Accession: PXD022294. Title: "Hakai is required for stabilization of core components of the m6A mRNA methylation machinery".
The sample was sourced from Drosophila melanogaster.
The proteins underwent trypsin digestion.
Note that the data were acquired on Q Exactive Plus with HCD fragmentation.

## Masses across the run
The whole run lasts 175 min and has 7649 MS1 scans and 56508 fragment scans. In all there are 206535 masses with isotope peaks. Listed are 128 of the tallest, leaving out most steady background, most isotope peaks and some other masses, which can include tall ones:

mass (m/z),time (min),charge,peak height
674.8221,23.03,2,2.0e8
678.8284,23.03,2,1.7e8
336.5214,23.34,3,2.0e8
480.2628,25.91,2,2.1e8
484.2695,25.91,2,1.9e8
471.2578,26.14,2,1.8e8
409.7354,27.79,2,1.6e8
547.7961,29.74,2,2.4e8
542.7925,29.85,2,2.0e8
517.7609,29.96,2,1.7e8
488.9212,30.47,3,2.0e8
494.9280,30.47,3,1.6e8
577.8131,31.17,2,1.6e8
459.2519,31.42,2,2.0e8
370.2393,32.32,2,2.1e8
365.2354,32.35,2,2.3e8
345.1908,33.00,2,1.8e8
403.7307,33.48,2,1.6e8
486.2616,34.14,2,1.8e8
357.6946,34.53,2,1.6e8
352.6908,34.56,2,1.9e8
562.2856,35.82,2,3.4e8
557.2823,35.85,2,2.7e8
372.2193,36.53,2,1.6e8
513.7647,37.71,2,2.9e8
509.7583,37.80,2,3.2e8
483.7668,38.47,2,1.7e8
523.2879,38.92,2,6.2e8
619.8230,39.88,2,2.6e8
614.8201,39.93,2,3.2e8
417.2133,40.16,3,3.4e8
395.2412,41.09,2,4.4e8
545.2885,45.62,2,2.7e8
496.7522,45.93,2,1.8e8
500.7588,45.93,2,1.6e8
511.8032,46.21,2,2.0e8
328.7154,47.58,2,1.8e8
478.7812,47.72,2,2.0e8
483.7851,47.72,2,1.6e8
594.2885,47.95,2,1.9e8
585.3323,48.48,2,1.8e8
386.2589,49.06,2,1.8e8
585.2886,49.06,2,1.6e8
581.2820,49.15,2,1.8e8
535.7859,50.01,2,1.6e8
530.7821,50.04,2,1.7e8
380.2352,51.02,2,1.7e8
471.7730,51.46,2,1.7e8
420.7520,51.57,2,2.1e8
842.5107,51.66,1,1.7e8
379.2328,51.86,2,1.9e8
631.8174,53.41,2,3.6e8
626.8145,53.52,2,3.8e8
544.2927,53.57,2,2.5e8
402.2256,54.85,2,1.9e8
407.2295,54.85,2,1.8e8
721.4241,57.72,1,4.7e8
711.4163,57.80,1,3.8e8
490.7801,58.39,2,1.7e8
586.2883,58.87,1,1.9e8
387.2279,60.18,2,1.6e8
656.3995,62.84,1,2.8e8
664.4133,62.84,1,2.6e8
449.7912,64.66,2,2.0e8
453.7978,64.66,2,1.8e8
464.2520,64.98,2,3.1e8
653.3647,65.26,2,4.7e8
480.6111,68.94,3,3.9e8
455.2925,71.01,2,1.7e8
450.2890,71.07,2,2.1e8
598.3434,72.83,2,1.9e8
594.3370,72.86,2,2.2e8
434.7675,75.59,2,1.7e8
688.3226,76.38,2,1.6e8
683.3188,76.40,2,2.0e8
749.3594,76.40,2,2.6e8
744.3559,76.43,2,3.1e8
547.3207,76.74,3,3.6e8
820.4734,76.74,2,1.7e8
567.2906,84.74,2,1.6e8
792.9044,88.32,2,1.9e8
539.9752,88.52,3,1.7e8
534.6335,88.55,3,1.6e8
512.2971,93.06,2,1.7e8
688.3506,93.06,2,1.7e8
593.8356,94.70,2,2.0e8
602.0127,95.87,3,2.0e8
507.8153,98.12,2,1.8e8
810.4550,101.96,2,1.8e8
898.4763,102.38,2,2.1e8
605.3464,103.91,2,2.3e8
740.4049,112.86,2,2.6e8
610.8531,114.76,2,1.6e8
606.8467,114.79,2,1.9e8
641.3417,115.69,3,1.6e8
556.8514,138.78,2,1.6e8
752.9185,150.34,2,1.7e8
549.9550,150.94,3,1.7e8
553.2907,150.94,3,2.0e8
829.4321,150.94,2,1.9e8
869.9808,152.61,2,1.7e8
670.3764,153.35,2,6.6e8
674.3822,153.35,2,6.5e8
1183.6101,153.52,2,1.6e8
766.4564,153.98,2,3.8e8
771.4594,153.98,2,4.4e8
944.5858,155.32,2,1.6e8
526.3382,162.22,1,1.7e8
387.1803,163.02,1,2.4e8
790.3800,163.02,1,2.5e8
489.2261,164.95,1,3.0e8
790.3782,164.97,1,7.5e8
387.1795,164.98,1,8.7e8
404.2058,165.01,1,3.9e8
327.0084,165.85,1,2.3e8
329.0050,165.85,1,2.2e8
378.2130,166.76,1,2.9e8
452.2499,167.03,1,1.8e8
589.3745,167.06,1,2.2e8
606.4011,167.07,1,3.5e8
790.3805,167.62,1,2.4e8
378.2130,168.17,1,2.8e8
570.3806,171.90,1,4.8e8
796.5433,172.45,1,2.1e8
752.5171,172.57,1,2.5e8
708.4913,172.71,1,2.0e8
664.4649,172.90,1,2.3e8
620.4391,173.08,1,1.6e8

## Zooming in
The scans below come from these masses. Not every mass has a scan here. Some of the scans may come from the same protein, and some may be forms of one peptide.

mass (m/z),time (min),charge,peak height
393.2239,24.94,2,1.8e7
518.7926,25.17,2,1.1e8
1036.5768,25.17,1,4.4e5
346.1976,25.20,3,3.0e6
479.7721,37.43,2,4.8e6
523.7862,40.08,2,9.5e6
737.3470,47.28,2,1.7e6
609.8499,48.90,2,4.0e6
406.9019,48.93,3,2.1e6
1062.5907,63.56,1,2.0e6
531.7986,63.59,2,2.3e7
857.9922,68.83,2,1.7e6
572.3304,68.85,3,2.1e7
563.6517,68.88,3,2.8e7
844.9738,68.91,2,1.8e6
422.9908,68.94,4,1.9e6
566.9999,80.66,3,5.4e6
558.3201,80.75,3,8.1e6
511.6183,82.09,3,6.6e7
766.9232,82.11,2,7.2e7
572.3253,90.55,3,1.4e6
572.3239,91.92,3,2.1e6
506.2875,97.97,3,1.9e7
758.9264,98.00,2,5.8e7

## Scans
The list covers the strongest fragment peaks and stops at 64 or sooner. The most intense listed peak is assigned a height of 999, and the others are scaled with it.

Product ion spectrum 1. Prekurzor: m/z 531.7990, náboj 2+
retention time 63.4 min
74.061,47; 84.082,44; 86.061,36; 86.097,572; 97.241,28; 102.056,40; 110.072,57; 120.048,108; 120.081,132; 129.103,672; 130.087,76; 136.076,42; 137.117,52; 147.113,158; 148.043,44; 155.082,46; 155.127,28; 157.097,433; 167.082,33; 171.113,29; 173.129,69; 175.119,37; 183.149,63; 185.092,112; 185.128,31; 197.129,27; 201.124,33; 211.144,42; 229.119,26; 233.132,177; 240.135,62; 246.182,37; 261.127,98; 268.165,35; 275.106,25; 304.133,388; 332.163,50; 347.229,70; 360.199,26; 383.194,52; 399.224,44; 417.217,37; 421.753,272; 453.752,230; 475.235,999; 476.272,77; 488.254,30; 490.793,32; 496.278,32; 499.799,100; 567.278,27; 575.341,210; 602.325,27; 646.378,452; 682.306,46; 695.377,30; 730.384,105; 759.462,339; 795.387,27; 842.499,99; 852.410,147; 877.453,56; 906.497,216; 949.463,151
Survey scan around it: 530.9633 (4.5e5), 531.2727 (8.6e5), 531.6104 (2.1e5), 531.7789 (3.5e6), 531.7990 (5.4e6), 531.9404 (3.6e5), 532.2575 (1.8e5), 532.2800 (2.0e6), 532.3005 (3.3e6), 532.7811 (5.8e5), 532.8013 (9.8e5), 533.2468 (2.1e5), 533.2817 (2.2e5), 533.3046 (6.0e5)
Fragment matches:
- 147.11: y1+
- 246.18: y2+
- 347.23: y3+
- 476.27: y4+
- 575.34: y5+
- 646.38: y6+
- 759.46: y7+
- 906.50: y8+
- 453.75: y8++
- 157.10: b2+
- 304.13: b3+
- 417.22: b4+
- 488.25: b5+
- 130.09: y1-NH3+
- 842.50: y8-CH4SO+
- 421.75: y8-CH4SO++
- 240.14: b3-CH4SO+
- 129.10: a2+
- 499.80: parent-CH4SO++
- 171.11: AV internal
- 173.13: TV-CO internal
- 185.13: LA internal
- 201.12: TV internal
- 229.12: VE internal
- 233.13: M[+15.9949]L-CO internal
- 261.13: M[+15.9949]L internal
- 332.16: M[+15.9949]LA internal
- 360.20: VM[+15.9949]L internal
- 74.06: imm. T
- 84.08: imm. K-NH3
- 86.10: imm. L/I
- 102.06: imm. E
Rank 1: GVM[+15.9949]LAVETVK
Confidence: very strong
Protein: Heat shock protein 60A (Hsp60A, O02649)
Likely also present: IPGIDQYEK (2+), giving b2+ 211.14, b3+ 268.17, b5+ 496.28, y4+ 567.28, y5+ 682.31, y6+ 795.39, y7+ 852.41, y8+ 949.46

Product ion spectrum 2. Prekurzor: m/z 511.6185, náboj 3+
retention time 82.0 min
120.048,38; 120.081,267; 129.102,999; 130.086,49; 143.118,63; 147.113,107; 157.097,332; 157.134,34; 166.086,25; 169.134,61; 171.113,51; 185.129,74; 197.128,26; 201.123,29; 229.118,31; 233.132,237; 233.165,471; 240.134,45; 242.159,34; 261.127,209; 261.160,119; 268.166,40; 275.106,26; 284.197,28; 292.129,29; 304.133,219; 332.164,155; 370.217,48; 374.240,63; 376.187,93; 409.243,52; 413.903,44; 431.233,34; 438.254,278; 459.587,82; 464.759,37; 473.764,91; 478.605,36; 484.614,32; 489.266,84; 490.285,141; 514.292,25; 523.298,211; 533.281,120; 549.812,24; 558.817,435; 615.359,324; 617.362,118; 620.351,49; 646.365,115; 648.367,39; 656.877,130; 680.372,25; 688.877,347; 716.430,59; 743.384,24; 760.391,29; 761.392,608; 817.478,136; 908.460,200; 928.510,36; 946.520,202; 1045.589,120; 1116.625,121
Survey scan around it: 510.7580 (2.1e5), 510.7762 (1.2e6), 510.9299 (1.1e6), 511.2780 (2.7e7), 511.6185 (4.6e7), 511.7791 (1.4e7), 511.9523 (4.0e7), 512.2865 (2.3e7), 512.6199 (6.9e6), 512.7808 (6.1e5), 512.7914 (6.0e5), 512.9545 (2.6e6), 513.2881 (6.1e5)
Against scan 1, the neutral mass is about 470.25 Da heavier. Shared peaks include that scan's b2+, b3+ and y1+. Moved by the same mass: scan 1's y2+ to 716.43 (y6+ here), y3+ to 817.48 (y7+ here), y4+ to 946.52 (y8+ here), y5+ to 1045.59 (y9+ here), y6+ to 1116.63 (y10+ here).
Fragment matches:
- 147.11: y1+
- 374.24: y3+
- 489.27: y4+
- 617.36: y5+
- 716.43: y6+
- 817.48: y7+
- 409.24: y7++
- 946.52: y8+
- 473.76: y8++
- 1045.59: y9+
- 523.30: y9++
- 1116.63: y10+
- 558.82: y10++
- 615.36: y11++
- 688.88: y12++
- 459.59: y12+++
- 157.10: b2+
- 304.13: b3+
- 130.09: y1-NH3+
- 928.51: y8-H2O+
- 464.76: y8-H2O++
- 514.29: y9-H2O++
- 549.81: y10-H2O++
- 656.88: y12-CH4SO++
- 240.13: b3-CH4SO+
- 129.10: a2+
- 490.29: parent-CH4SO+++
- 143.12: AV-CO internal
- 157.13: LA-CO internal
- 171.11: AV internal
- 185.13: LA internal
- 201.12: TV internal
- 229.12: VE internal
- 233.13: M[+15.9949]L-CO internal
- 261.13: M[+15.9949]L internal
- 284.20: LAV internal
- 332.16: M[+15.9949]LA internal
- 431.23: VM[+15.9949]LA internal
Rank 1: GVM[+15.9949]LAVETVKDNLK
Confidence: very strong
Protein: Heat shock protein 60A (Hsp60A, O02649)

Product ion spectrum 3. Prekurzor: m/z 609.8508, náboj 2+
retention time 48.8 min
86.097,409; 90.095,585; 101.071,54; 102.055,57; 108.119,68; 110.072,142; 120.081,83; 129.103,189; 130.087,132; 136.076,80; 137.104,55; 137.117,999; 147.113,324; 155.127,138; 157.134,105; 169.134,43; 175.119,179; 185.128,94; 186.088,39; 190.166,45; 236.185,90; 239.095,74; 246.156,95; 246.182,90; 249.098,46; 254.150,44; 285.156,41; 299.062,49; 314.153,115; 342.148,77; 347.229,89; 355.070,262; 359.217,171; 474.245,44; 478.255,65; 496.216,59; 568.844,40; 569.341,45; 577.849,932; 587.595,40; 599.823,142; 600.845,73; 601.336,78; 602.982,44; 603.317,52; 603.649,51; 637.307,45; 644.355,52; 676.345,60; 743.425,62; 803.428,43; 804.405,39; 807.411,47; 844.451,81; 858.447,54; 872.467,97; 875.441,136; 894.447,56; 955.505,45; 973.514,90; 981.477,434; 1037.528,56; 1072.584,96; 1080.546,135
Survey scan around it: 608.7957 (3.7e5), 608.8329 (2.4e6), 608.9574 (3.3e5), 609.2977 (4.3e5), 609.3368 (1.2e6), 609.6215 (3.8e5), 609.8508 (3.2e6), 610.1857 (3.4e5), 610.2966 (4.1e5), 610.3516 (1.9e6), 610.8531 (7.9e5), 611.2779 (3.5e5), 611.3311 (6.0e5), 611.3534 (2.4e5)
Compared with scan 1, this peptide measures about 156.10 Da heavier. Shared peaks include that scan's y1+, y2+ and y3+. Moved by the same mass: that scan's b5+ to 644.36 (b6+ here).
Fragment matches:
- 147.11: y1+
- 246.18: y2+
- 347.23: y3+
- 644.36: b6+
- 743.43: b7+
- 872.47: b8+
- 973.51: b9+
- 1072.58: b10+
- 129.10: y1-H2O+
- 130.09: y1-NH3+
- 955.51: b9-H2O+
- 478.26: b9-H2O++
- 577.85: parent-CH4SO++
- 600.85: parent-H2O++
- 601.34: parent-NH3++
- 86.10: imm. L/I
- 102.06: imm. E
Rank 1: RGVM[+15.9949]LAVETVK
Confidence: very strong
Protein: Heat shock protein 60A (Hsp60A, O02649)

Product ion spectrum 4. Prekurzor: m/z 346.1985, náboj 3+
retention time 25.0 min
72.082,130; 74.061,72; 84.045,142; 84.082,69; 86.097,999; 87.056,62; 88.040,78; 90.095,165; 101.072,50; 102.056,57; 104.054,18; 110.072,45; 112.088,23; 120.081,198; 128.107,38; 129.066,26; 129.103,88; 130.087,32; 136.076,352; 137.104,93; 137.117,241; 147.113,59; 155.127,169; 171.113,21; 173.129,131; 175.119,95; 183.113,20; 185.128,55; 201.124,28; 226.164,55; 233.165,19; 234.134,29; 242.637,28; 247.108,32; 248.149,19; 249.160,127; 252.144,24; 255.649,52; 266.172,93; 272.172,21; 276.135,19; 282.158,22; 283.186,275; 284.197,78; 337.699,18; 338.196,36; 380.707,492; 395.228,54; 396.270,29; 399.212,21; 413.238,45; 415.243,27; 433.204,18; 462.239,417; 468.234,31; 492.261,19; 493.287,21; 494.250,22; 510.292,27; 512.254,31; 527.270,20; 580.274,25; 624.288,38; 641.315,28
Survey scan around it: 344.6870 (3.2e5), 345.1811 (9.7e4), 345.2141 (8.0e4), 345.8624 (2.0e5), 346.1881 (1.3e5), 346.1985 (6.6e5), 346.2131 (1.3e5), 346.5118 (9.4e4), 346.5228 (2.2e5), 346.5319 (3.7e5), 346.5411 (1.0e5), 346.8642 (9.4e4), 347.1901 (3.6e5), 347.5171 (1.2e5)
Fragment matches:
- 155.13: y1+
- 226.16: y2+
- 283.19: y3+
- 396.27: y4+
- 252.14: b2+
- 399.21: b3+
- 527.27: b4+
- 641.32: b5+
- 137.12: y1-H2O+
- 493.29: y5-NH3+
- 234.13: b2-H2O+
- 624.29: b5-NH3+
- 88.04: a1+
- 84.05: imm. Q-NH3
- 86.10: imm. L/I
- 87.06: imm. N
- 101.07: imm. Q
- 120.08: imm. F
Rank 1: DK[+8.0142]FQNIGAK[+8.0142]
Confidence: very strong
Protein: Heat shock protein 60A (Hsp60A, O02649) (or a close relative)

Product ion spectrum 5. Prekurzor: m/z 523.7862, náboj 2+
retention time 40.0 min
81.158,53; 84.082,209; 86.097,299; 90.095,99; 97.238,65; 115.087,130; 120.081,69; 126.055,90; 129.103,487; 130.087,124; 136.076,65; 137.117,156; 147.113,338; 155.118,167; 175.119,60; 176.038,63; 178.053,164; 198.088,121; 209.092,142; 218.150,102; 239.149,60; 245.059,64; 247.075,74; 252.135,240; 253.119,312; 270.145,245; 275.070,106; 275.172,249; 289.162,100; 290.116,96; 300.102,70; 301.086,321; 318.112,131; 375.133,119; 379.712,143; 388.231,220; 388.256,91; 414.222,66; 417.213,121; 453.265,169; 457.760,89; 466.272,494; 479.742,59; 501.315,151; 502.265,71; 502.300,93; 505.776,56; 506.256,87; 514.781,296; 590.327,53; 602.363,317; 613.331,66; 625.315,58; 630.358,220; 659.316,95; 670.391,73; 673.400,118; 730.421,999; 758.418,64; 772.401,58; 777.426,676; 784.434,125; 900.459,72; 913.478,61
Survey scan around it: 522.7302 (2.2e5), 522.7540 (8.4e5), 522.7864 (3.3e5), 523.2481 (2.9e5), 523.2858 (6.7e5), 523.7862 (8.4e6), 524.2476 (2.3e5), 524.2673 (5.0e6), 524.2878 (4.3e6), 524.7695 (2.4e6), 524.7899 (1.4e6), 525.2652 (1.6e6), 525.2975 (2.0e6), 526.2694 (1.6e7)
Fragment matches:
- 147.11: y1+
- 218.15: y2+
- 275.17: y3+
- 388.26: y4+
- 502.30: y5+
- 630.36: y6+
- 777.43: y7+
- 453.27: y8++
- 270.15: b2+
- 417.21: b3+
- 659.32: b5+
- 772.40: b6+
- 900.46: b8+
- 129.10: y1-H2O+
- 130.09: y1-NH3+
- 613.33: y6-NH3+
- 252.14: b2-H2O+
- 253.12: b2-NH3+
- 514.78: parent-H2O++
- 84.08: imm. K-NH3
- 86.10: imm. L/I
- 120.08: imm. F
Rank 1: [+26.0157]-DKFQNIGAK
Confidence: strong
Protein: Heat shock protein 60A (Hsp60A, O02649) (or a close relative)

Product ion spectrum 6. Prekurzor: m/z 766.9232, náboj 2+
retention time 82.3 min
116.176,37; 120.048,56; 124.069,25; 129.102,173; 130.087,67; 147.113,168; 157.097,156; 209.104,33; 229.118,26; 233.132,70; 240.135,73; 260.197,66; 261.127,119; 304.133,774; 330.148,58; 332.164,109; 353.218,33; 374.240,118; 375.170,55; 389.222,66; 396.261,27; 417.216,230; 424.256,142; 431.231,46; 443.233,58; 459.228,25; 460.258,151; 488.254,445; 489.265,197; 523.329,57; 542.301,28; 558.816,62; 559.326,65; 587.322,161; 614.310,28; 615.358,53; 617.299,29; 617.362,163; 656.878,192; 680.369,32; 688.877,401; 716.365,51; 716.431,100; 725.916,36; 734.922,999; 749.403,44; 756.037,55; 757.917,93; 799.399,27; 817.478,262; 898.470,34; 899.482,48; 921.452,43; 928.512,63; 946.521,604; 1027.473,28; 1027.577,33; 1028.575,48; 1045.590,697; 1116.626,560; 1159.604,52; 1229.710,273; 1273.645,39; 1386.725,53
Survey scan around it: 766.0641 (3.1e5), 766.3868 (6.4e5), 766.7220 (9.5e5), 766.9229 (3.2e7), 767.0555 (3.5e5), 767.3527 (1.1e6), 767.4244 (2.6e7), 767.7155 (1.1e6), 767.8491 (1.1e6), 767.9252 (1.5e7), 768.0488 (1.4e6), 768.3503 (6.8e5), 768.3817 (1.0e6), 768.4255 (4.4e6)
The same neutral mass as scan 2, at another charge and at about the same time. The peaks in common include scan 2's y6+, y7+, y8+, y9+, y10+, y10++, y11++ and y12++.
Fragment matches:
- 147.11: y1+
- 260.20: y2+
- 374.24: y3+
- 489.27: y4+
- 617.36: y5+
- 716.43: y6+
- 817.48: y7+
- 946.52: y8+
- 1045.59: y9+
- 1116.63: y10+
- 558.82: y10++
- 1229.71: y11+
- 615.36: y11++
- 688.88: y12++
- 157.10: b2+
- 304.13: b3+
- 417.22: b4+
- 488.25: b5+
- 587.32: b6+
- 716.37: b7+
- 1159.60: b11+
- 1273.65: b12+
- 1386.73: b13+
- 130.09: y1-NH3+
- 928.51: y8-H2O+
- 1027.58: y9-H2O+
- 656.88: y12-CH4SO++
- 680.37: y12-NH3++
- 240.14: b3-CH4SO+
- 353.22: b4-CH4SO+
- 424.26: b5-CH4SO+
- 799.40: b8-H2O+
- 898.47: b9-H2O+
- 129.10: a2+
- 389.22: a4+
- 460.26: a5+
- 559.33: a6+
- 734.92: parent-CH4SO++
- 757.92: parent-H2O++
- 229.12: VE internal
- 233.13: M[+15.9949]L-CO internal
- 261.13: M[+15.9949]L internal
- 332.16: M[+15.9949]LA internal
- 431.23: VM[+15.9949]LA internal
Rank 1: GVM[+15.9949]LAVETVKDNLK
Confidence: very strong
Protein: Heat shock protein 60A (Hsp60A, O02649)

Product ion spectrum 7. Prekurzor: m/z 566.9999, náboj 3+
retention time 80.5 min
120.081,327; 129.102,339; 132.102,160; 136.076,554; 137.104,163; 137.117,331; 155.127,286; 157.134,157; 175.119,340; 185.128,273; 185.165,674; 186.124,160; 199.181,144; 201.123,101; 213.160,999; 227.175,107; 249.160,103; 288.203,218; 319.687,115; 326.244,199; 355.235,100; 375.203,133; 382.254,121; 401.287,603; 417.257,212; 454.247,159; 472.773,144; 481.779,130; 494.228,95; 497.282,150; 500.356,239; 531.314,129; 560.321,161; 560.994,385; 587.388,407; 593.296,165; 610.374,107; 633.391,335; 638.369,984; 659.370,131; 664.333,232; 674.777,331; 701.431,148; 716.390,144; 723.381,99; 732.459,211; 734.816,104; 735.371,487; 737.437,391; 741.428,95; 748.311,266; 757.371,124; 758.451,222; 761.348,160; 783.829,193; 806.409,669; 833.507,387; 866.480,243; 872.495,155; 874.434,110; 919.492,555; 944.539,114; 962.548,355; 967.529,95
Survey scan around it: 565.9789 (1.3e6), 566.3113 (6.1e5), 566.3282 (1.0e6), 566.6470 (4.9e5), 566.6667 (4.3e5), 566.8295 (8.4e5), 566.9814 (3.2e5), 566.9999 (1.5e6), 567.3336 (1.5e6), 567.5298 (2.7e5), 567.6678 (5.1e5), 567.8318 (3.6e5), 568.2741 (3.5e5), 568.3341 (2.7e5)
Fragment matches:
- 155.13: y1+
- 382.25: y3+
- 497.28: y4+
- 633.39: y5+
- 732.46: y6+
- 833.51: y7+
- 417.26: y7++
- 962.55: y8+
- 481.78: y8++
- 531.31: y9++
- 454.25: b4+
- 638.37: b6+
- 319.69: b6++
- 737.44: b7+
- 866.48: b8+
- 967.53: b9+
- 659.37: b12++
- 716.39: b13++
- 137.12: y1-H2O+
- 944.54: y8-H2O+
- 472.77: y8-H2O++
- 610.37: a6+
- 560.99: parent-H2O+++
Rank 1: R[+10.0083]GVMLAVETVK[+8.0142]DNLK[+8.0142]
Confidence: very strong
Protein: Heat shock protein 60A (Hsp60A, O02649)

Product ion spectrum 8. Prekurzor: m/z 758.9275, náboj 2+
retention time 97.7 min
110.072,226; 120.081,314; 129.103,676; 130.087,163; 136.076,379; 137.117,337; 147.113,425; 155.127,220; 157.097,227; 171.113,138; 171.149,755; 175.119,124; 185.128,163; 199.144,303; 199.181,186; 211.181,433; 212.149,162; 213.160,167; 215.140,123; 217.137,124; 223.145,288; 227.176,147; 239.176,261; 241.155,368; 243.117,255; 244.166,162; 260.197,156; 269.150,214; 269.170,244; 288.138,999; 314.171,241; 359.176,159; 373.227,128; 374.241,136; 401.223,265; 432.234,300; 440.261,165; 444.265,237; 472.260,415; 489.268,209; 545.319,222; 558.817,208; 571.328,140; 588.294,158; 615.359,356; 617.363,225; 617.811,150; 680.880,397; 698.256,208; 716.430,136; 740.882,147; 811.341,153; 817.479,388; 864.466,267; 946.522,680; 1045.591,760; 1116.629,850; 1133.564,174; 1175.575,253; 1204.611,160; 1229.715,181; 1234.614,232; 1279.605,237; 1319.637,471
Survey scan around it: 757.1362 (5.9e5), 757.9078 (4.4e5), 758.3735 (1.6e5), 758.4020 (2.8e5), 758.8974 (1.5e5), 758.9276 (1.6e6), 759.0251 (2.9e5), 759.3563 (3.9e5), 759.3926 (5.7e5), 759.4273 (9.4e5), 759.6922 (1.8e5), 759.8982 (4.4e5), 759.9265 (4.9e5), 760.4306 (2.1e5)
Compared with scan 6, the neutral mass is about 15.99 Da lighter. The peaks in common include that scan's y6+, y7+, y8+, y9+, y10+, y10++, y11+ and y11++. Shifted by that mass, divided by the ion's charge: scan 6's b3+ to 288.14, b4+ to 401.22, b5+ to 472.26, b6+ to 571.33, y12++ to 680.88.
Fragment matches:
- 147.11: y1+
- 260.20: y2+
- 374.24: y3+
- 489.27: y4+
- 617.36: y5+
- 716.43: y6+
- 817.48: y7+
- 946.52: y8+
- 1045.59: y9+
- 1116.63: y10+
- 558.82: y10++
- 1229.72: y11+
- 615.36: y11++
- 680.88: y12++
- 157.10: b2+
- 288.14: b3+
- 401.22: b4+
- 472.26: b5+
- 571.33: b6+
- 130.09: y1-NH3+
- 129.10: a2+
- 373.23: a4+
- 444.27: a5+
- 171.11: AV internal
- 185.13: LA internal
Rank 1: GVMLAVETVKDNLK
Confidence: very strong
Protein: Heat shock protein 60A (Hsp60A, O02649)

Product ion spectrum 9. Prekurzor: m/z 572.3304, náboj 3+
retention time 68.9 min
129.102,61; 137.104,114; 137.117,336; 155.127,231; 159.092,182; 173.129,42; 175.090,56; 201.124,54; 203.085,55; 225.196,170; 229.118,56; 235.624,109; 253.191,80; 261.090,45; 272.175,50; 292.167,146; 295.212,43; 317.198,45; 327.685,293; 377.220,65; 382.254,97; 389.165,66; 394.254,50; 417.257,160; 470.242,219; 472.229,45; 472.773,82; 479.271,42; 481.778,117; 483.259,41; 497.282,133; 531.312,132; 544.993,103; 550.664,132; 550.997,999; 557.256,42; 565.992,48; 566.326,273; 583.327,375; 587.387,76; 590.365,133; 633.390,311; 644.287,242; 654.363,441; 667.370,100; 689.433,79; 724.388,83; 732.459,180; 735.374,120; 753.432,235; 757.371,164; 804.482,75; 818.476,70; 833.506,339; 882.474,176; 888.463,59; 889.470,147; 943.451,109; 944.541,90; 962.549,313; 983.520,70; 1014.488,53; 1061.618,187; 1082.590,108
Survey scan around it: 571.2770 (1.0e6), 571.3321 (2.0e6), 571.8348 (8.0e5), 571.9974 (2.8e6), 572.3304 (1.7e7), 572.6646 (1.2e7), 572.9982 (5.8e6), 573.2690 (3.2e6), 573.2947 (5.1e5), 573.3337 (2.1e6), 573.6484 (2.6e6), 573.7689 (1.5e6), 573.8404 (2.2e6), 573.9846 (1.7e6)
Compared with scan 7, the neutral mass is about 15.99 Da heavier. Recurring here: that scan's y4+, y5+, y6+, y7+, y7++, y8+, y8++ and y9++. Shifted by that mass, divided by the ion's charge: scan 7's b4+ to 470.24, b6+ to 654.36, b6++ to 327.69, b7+ to 753.43, b8+ to 882.47.
Fragment matches:
- 155.13: y1+
- 382.25: y3+
- 497.28: y4+
- 633.39: y5+
- 317.20: y5++
- 732.46: y6+
- 833.51: y7+
- 417.26: y7++
- 962.55: y8+
- 481.78: y8++
- 1061.62: y9+
- 531.31: y9++
- 470.24: b4+
- 235.62: b4++
- 583.33: b5+
- 292.17: b5++
- 654.36: b6+
- 327.69: b6++
- 753.43: b7+
- 377.22: b7++
- 882.47: b8+
- 983.52: b9+
- 1082.59: b10+
- 667.37: b12++
- 724.39: b13++
- 137.12: y1-H2O+
- 479.27: y4-H2O+
- 944.54: y8-H2O+
- 472.77: y8-H2O++
- 590.37: b6-CH4SO+
- 689.43: b7-CH4SO+
- 818.48: b8-CH4SO+
- 483.26: b9-H2O++
- 295.21: a3+
- 551.00: parent-CH4SO+++
- 566.33: parent-H2O+++
- 173.13: TV-CO internal
- 201.12: TV internal
- 229.12: VE internal
Rank 1: R[+10.0083]GVM[+15.9949]LAVETVK[+8.0142]DNLK[+8.0142]
Confidence: very strong
Protein: Heat shock protein 60A (Hsp60A, O02649)

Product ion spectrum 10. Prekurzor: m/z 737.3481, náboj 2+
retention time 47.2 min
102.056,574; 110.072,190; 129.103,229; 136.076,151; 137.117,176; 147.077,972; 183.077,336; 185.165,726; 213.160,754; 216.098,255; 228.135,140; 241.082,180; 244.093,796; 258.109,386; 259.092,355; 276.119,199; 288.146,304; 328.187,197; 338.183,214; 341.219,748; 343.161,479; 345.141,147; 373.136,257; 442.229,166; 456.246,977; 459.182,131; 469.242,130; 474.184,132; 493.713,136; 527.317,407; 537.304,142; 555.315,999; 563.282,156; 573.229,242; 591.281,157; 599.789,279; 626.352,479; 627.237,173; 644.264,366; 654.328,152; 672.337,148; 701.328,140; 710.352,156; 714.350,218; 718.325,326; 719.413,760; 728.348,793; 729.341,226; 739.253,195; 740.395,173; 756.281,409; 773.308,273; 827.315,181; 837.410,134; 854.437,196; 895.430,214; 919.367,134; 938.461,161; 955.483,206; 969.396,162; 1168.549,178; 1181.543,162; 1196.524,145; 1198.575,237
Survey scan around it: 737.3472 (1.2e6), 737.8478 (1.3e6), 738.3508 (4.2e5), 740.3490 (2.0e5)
Fragment matches:
- 147.08: y2+
- 276.12: y3+
- 213.16: b2+
- 341.22: b3+
- 456.25: b4+
- 555.32: b5+
- 626.35: b6+
- 740.40: b7+
- 854.44: b8+
- 955.48: b9+
- 1198.58: b11+
- 258.11: y3-H2O+
- 537.30: b5-H2O+
- 837.41: b8-NH3+
- 938.46: b9-NH3+
- 1181.54: b11-NH3+
- 185.17: a2+
- 527.32: a5+
- 216.10: NT internal
- 228.14: VQ internal
- 241.08: EE-H2O internal
- 244.09: QD internal
- 259.09: EE internal
- 343.16: VQD internal
- 345.14: TNE internal
- 373.14: NEE internal
- 442.23: VQDV internal
- 459.18: NTNE internal
- 474.18: TNEE internal
- 102.06: imm. E
Rank 1: LVQDVANNTNEEAG
Confidence: very strong
Protein: Heat shock protein 60A (Hsp60A, O02649) (or a close relative)

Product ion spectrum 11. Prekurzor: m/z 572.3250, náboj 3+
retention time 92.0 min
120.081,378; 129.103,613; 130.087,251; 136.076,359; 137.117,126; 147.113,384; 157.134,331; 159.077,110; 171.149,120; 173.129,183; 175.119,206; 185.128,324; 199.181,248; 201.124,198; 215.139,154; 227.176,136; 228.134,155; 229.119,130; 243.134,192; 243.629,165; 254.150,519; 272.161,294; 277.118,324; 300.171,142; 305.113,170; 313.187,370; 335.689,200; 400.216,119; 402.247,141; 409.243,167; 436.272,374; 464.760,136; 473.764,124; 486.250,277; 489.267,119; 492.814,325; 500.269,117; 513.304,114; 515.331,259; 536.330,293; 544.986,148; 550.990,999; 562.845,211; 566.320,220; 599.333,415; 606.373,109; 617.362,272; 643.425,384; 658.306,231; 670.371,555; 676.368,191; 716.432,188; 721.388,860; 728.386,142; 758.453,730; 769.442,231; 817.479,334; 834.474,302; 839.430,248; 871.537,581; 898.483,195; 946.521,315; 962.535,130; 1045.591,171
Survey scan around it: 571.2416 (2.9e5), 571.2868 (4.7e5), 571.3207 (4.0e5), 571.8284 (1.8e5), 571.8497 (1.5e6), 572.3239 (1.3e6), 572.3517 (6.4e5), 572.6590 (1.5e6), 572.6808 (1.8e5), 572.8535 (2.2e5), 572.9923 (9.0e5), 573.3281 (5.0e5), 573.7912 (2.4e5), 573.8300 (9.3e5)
Against scan 2, the neutral mass is about 182.12 Da heavier. The peaks in common include that scan's y4+, y5+, y6+, y7+, y7++, y8+, y8++ and y9+. Shifted by that mass: that scan's b3+ to 486.25 (b4+ here).
Fragment matches:
- 147.11: y1+
- 489.27: y4+
- 617.36: y5+
- 716.43: y6+
- 817.48: y7+
- 409.24: y7++
- 946.52: y8+
- 473.76: y8++
- 1045.59: y9+
- 486.25: b4+
- 243.63: b4++
- 599.33: b5+
- 300.17: b5++
- 670.37: b6+
- 335.69: b6++
- 769.44: b7+
- 898.48: b8+
- 500.27: b9++
- 728.39: b13++
- 129.10: y1-H2O+
- 130.09: y1-NH3+
- 464.76: y8-H2O++
- 606.37: b6-CH4SO+
- 550.99: parent-CH4SO+++
- 566.32: parent-H2O+++
Rank 1: [+26.0157]-RGVM[+15.9949]LAVETVKDNLK
Confidence: moderate
Protein: Heat shock protein 60A (Hsp60A, O02649), if the peptide is right

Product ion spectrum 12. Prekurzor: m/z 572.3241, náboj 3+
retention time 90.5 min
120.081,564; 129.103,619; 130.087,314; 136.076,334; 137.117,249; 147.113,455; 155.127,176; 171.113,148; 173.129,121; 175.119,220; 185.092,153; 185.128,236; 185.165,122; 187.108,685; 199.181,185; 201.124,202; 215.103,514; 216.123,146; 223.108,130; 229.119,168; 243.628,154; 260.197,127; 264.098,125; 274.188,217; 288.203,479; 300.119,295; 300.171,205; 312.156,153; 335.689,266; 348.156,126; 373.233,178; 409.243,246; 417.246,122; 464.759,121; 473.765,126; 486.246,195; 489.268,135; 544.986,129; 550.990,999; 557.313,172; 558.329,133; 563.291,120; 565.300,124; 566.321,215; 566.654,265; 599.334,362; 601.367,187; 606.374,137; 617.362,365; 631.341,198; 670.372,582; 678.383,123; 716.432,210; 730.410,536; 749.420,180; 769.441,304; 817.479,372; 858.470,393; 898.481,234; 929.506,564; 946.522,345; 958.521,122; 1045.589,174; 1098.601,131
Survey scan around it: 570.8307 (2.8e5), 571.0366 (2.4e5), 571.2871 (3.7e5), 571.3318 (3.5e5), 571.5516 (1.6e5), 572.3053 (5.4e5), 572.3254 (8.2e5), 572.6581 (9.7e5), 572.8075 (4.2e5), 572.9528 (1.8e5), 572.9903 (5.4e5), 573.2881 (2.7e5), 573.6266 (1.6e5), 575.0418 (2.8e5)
Against scan 8, the neutral mass is about 198.11 Da heavier. The peaks in common include that scan's y1+, y2+, y4+, y5+, y6+, y7+, y8+ and y9+. Moved by the same mass: that scan's b3+ to 486.25 (b4+ here), b4+ to 599.33 (b5+ here), b5+ to 670.37 (b6+ here), b6+ to 769.44 (b7+ here).
Fragment matches:
- 147.11: y1+
- 260.20: y2+
- 489.27: y4+
- 617.36: y5+
- 716.43: y6+
- 817.48: y7+
- 409.24: y7++
- 946.52: y8+
- 473.77: y8++
- 1045.59: y9+
- 730.41: y13++
- 486.25: b4+
- 243.63: b4++
- 599.33: b5+
- 300.17: b5++
- 670.37: b6+
- 335.69: b6++
- 769.44: b7+
- 898.48: b8+
- 1098.60: b10+
- 129.10: y1-H2O+
- 130.09: y1-NH3+
- 464.76: y8-H2O++
- 566.32: parent-H2O+++
- 171.11: AV internal
- 173.13: TV-CO internal
- 185.13: LA internal
- 201.12: TV internal
- 229.12: VE internal
- 566.65: parent-H2O+++ 13C
Rank 1: [+42.0106]-RGVMLAVETVKDNLK
Confidence: weak
Protein: Heat shock protein 60A (Hsp60A, O02649), if the peptide is right

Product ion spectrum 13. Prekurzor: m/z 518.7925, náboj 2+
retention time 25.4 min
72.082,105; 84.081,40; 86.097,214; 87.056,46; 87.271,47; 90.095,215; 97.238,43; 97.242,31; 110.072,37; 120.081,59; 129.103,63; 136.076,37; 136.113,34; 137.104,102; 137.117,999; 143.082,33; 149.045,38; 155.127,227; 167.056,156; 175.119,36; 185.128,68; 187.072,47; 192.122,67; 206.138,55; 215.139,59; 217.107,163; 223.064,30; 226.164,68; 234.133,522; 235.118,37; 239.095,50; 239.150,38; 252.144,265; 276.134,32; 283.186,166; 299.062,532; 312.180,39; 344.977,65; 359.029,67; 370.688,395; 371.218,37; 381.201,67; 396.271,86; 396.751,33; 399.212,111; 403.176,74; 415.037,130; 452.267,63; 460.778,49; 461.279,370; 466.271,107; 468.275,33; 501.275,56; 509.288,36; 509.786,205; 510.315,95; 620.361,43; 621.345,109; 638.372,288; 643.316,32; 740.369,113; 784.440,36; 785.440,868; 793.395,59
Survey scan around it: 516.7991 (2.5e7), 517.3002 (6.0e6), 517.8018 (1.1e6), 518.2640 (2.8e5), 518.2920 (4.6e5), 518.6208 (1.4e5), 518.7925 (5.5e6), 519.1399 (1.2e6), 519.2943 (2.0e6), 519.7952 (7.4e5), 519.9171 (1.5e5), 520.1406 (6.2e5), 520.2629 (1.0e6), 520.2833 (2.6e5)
The same neutral mass as scan 4, at another charge and at about the same time. Shared peaks include scan 4's b2+, b3+, y1+, y2+, y3+ and y4+.
Fragment matches:
- 155.13: y1+
- 226.16: y2+
- 283.19: y3+
- 396.27: y4+
- 510.32: y5+
- 638.37: y6+
- 785.44: y7+
- 461.28: y8++
- 252.14: b2+
- 399.21: b3+
- 137.12: y1-H2O+
- 621.35: y6-NH3+
- 234.13: b2-H2O+
- 235.12: b2-NH3+
- 381.20: b3-H2O+
- 371.22: a3+
- 509.79: parent-H2O++
- 276.13: FQ internal
- 86.10: imm. L/I
- 87.06: imm. N
- 120.08: imm. F
Rank 1: DK[+8.0142]FQNIGAK[+8.0142]
Confidence: very strong
Protein: Heat shock protein 60A (Hsp60A, O02649) (or a close relative)

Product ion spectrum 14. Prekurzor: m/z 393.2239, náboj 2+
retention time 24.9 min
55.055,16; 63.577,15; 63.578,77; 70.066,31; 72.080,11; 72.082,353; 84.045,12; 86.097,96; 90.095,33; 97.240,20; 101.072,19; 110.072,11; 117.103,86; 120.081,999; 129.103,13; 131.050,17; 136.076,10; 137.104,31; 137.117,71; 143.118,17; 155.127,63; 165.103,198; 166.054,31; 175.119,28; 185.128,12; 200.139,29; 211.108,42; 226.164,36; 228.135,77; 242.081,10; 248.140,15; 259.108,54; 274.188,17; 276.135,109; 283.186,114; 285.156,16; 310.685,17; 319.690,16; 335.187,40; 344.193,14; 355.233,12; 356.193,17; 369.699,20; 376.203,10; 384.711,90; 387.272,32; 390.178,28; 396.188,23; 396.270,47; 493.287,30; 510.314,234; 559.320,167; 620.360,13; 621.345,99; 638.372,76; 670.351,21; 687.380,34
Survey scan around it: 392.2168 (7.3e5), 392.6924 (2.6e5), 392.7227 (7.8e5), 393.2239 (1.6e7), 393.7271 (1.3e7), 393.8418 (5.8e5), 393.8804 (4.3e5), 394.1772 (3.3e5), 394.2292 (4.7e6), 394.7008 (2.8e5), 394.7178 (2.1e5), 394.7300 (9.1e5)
Against scan 13, the neutral mass is about 251.14 Da lighter. Shared peaks include scan 13's y1+, y2+, y3+, y4+, y5+ and y6+.
Fragment matches:
- 155.13: y1+
- 226.16: y2+
- 283.19: y3+
- 396.27: y4+
- 510.31: y5+
- 638.37: y6+
- 319.69: y6++
- 276.14: b2+
- 390.18: b3+
- 137.12: y1-H2O+
- 493.29: y5-NH3+
- 621.35: y6-NH3+
- 259.11: b2-NH3+
- 248.14: a2+
- 384.71: parent-NH3++
- 200.14: NI-CO internal
- 228.14: NI internal
- 285.16: NIG internal
- 356.19: QNI internal
- 84.05: imm. Q-NH3
- 86.10: imm. L/I
- 101.07: imm. Q
- 120.08: imm. F
Rank 1: FQNIGAK[+8.0142]
Confidence: very strong
Protein: Heat shock protein 60A (Hsp60A, O02649) (or a close relative)

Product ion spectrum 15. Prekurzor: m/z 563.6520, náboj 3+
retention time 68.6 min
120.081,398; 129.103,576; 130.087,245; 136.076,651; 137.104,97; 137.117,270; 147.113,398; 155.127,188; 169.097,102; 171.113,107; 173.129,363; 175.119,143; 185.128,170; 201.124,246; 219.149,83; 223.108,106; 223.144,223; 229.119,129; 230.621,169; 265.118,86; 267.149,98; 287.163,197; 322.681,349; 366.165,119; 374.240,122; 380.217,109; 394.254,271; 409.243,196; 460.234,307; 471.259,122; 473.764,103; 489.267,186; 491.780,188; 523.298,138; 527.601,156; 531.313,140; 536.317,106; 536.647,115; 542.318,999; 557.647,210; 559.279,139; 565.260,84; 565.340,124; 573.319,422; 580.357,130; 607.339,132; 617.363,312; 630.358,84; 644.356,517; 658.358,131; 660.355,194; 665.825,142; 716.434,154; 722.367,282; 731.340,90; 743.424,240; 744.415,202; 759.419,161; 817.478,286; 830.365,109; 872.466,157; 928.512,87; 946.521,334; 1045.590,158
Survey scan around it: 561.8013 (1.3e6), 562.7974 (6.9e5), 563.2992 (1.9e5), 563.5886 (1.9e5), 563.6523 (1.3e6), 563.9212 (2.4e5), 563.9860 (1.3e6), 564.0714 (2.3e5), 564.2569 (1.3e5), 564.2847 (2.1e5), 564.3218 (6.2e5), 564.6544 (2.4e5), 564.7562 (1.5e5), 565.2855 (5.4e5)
Compared with scan 2, the neutral mass is about 156.10 Da heavier. The peaks in common include scan 2's y5+, y6+, y7+, y7++, y8+, y8++, y9+ and y9++. Shifted by that mass: scan 2's b3+ to 460.23 (b4+ here).
Fragment matches:
- 147.11: y1+
- 374.24: y3+
- 489.27: y4+
- 617.36: y5+
- 716.43: y6+
- 817.48: y7+
- 409.24: y7++
- 946.52: y8+
- 473.76: y8++
- 1045.59: y9+
- 523.30: y9++
- 460.23: b4+
- 230.62: b4++
- 573.32: b5+
- 287.16: b5++
- 644.36: b6+
- 322.68: b6++
- 743.42: b7+
- 872.47: b8+
- 658.36: b12++
- 129.10: y1-H2O+
- 130.09: y1-NH3+
- 471.26: y4-H2O+
- 928.51: y8-H2O+
- 580.36: b6-CH4SO+
- 542.32: parent-CH4SO+++
- 557.65: parent-H2O+++
- 171.11: AV internal
- 173.13: TV-CO internal
- 185.13: LA internal
- 201.12: TV internal
- 229.12: VE internal
Rank 1: RGVM[+15.9949]LAVETVKDNLK
Confidence: very strong
Protein: Heat shock protein 60A (Hsp60A, O02649)

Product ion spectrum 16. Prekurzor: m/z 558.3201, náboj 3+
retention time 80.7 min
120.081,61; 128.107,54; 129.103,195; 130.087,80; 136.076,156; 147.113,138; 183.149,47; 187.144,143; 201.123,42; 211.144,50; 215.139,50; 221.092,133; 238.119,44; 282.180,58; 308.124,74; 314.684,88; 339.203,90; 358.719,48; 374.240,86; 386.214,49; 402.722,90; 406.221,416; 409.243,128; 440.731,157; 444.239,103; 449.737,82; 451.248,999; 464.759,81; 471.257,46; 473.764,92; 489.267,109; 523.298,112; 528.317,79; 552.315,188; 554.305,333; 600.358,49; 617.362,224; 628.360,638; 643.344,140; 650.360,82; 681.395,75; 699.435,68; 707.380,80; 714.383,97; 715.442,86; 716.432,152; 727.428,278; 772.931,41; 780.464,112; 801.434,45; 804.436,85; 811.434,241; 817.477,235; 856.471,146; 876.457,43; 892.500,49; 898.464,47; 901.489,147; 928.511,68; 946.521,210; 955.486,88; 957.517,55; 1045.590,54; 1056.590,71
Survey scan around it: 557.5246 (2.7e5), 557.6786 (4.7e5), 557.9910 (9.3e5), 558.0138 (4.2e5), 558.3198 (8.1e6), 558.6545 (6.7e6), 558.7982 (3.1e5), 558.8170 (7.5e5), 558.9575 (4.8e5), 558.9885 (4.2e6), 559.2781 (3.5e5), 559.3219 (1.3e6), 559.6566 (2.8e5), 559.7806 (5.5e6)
Relative to scan 15, the neutral mass is about 16.00 Da lighter. Shared peaks include scan 15's y5+, y6+, y7+, y7++, y8+, y8++, y9+ and y9++. Moved by the same mass, divided by the ion's charge: scan 15's b4+ to 444.24, b6+ to 628.36, b6++ to 314.68, b7+ to 727.43, b8+ to 856.47.
Fragment matches:
- 147.11: y1+
- 374.24: y3+
- 489.27: y4+
- 617.36: y5+
- 716.43: y6+
- 358.72: y6++
- 817.48: y7+
- 409.24: y7++
- 946.52: y8+
- 473.76: y8++
- 1045.59: y9+
- 523.30: y9++
- 444.24: b4+
- 628.36: b6+
- 314.68: b6++
- 727.43: b7+
- 856.47: b8+
- 957.52: b9+
- 1056.59: b10+
- 650.36: b12++
- 707.38: b13++
- 129.10: y1-H2O+
- 130.09: y1-NH3+
- 471.26: y4-H2O+
- 928.51: y8-H2O+
- 464.76: y8-H2O++
- 699.44: a7+
- 552.32: parent-H2O+++
- 201.12: TV internal
Rank 1: RGVMLAVETVKDNLK
Confidence: very strong
Protein: Heat shock protein 60A (Hsp60A, O02649)
Likely also present: KDPIAGVVPLQPAPNR (3+), giving y3+ 386.21, y5+ 554.31, b7+ 681.40, b8+ 780.46, y8+ 892.50

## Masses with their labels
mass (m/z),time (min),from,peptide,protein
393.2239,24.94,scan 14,FQNIGAK[+8.0142],Hsp60A (or a close relative)
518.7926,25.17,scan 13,DK[+8.0142]FQNIGAK[+8.0142],Hsp60A (or a close relative)
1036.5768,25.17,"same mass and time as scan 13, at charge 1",DK[+8.0142]FQNIGAK[+8.0142],Hsp60A (or a close relative)
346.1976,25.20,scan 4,DK[+8.0142]FQNIGAK[+8.0142],Hsp60A (or a close relative)
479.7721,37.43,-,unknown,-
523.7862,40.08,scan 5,[+26.0157]-DKFQNIGAK,Hsp60A (or a close relative)
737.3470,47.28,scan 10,LVQDVANNTNEEAG,Hsp60A (or a close relative)
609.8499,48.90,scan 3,RGVM[+15.9949]LAVETVK,Hsp60A
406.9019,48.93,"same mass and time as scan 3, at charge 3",RGVM[+15.9949]LAVETVK,Hsp60A
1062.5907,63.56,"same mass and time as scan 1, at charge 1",GVM[+15.9949]LAVETVK,Hsp60A
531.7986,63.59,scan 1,GVM[+15.9949]LAVETVK,Hsp60A
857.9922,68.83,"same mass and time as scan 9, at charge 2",R[+10.0083]GVM[+15.9949]LAVETVK[+8.0142]DNLK[+8.0142],Hsp60A
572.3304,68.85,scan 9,R[+10.0083]GVM[+15.9949]LAVETVK[+8.0142]DNLK[+8.0142],Hsp60A
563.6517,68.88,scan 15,RGVM[+15.9949]LAVETVKDNLK,Hsp60A
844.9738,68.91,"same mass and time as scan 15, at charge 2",RGVM[+15.9949]LAVETVKDNLK,Hsp60A
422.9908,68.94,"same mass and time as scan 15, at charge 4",RGVM[+15.9949]LAVETVKDNLK,Hsp60A
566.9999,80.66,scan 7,R[+10.0083]GVMLAVETVK[+8.0142]DNLK[+8.0142],Hsp60A
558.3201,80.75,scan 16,RGVMLAVETVKDNLK,Hsp60A
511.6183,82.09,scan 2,GVM[+15.9949]LAVETVKDNLK,Hsp60A
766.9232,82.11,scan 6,GVM[+15.9949]LAVETVKDNLK,Hsp60A
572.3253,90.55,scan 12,[+42.0106]-RGVMLAVETVKDNLK (uncertain),"Hsp60A, if the peptide is right"
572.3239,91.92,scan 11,[+26.0157]-RGVM[+15.9949]LAVETVKDNLK (uncertain),"Hsp60A, if the peptide is right"
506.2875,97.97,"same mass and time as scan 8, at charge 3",GVMLAVETVKDNLK,Hsp60A
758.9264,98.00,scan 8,GVMLAVETVKDNLK,Hsp60A

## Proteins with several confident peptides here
- Scans 1, 2, 3, 4, 5, 6, 7, 8, 9, 10, 13, 14, 15 and 16: 7 peptides of Heat shock protein 60A (Hsp60A, O02649). These scans cover residues 84-106 and 138-152 of its 573 residues. 3 of the peptides could also come from a close relative. Scans 11 and 12 may belong here too.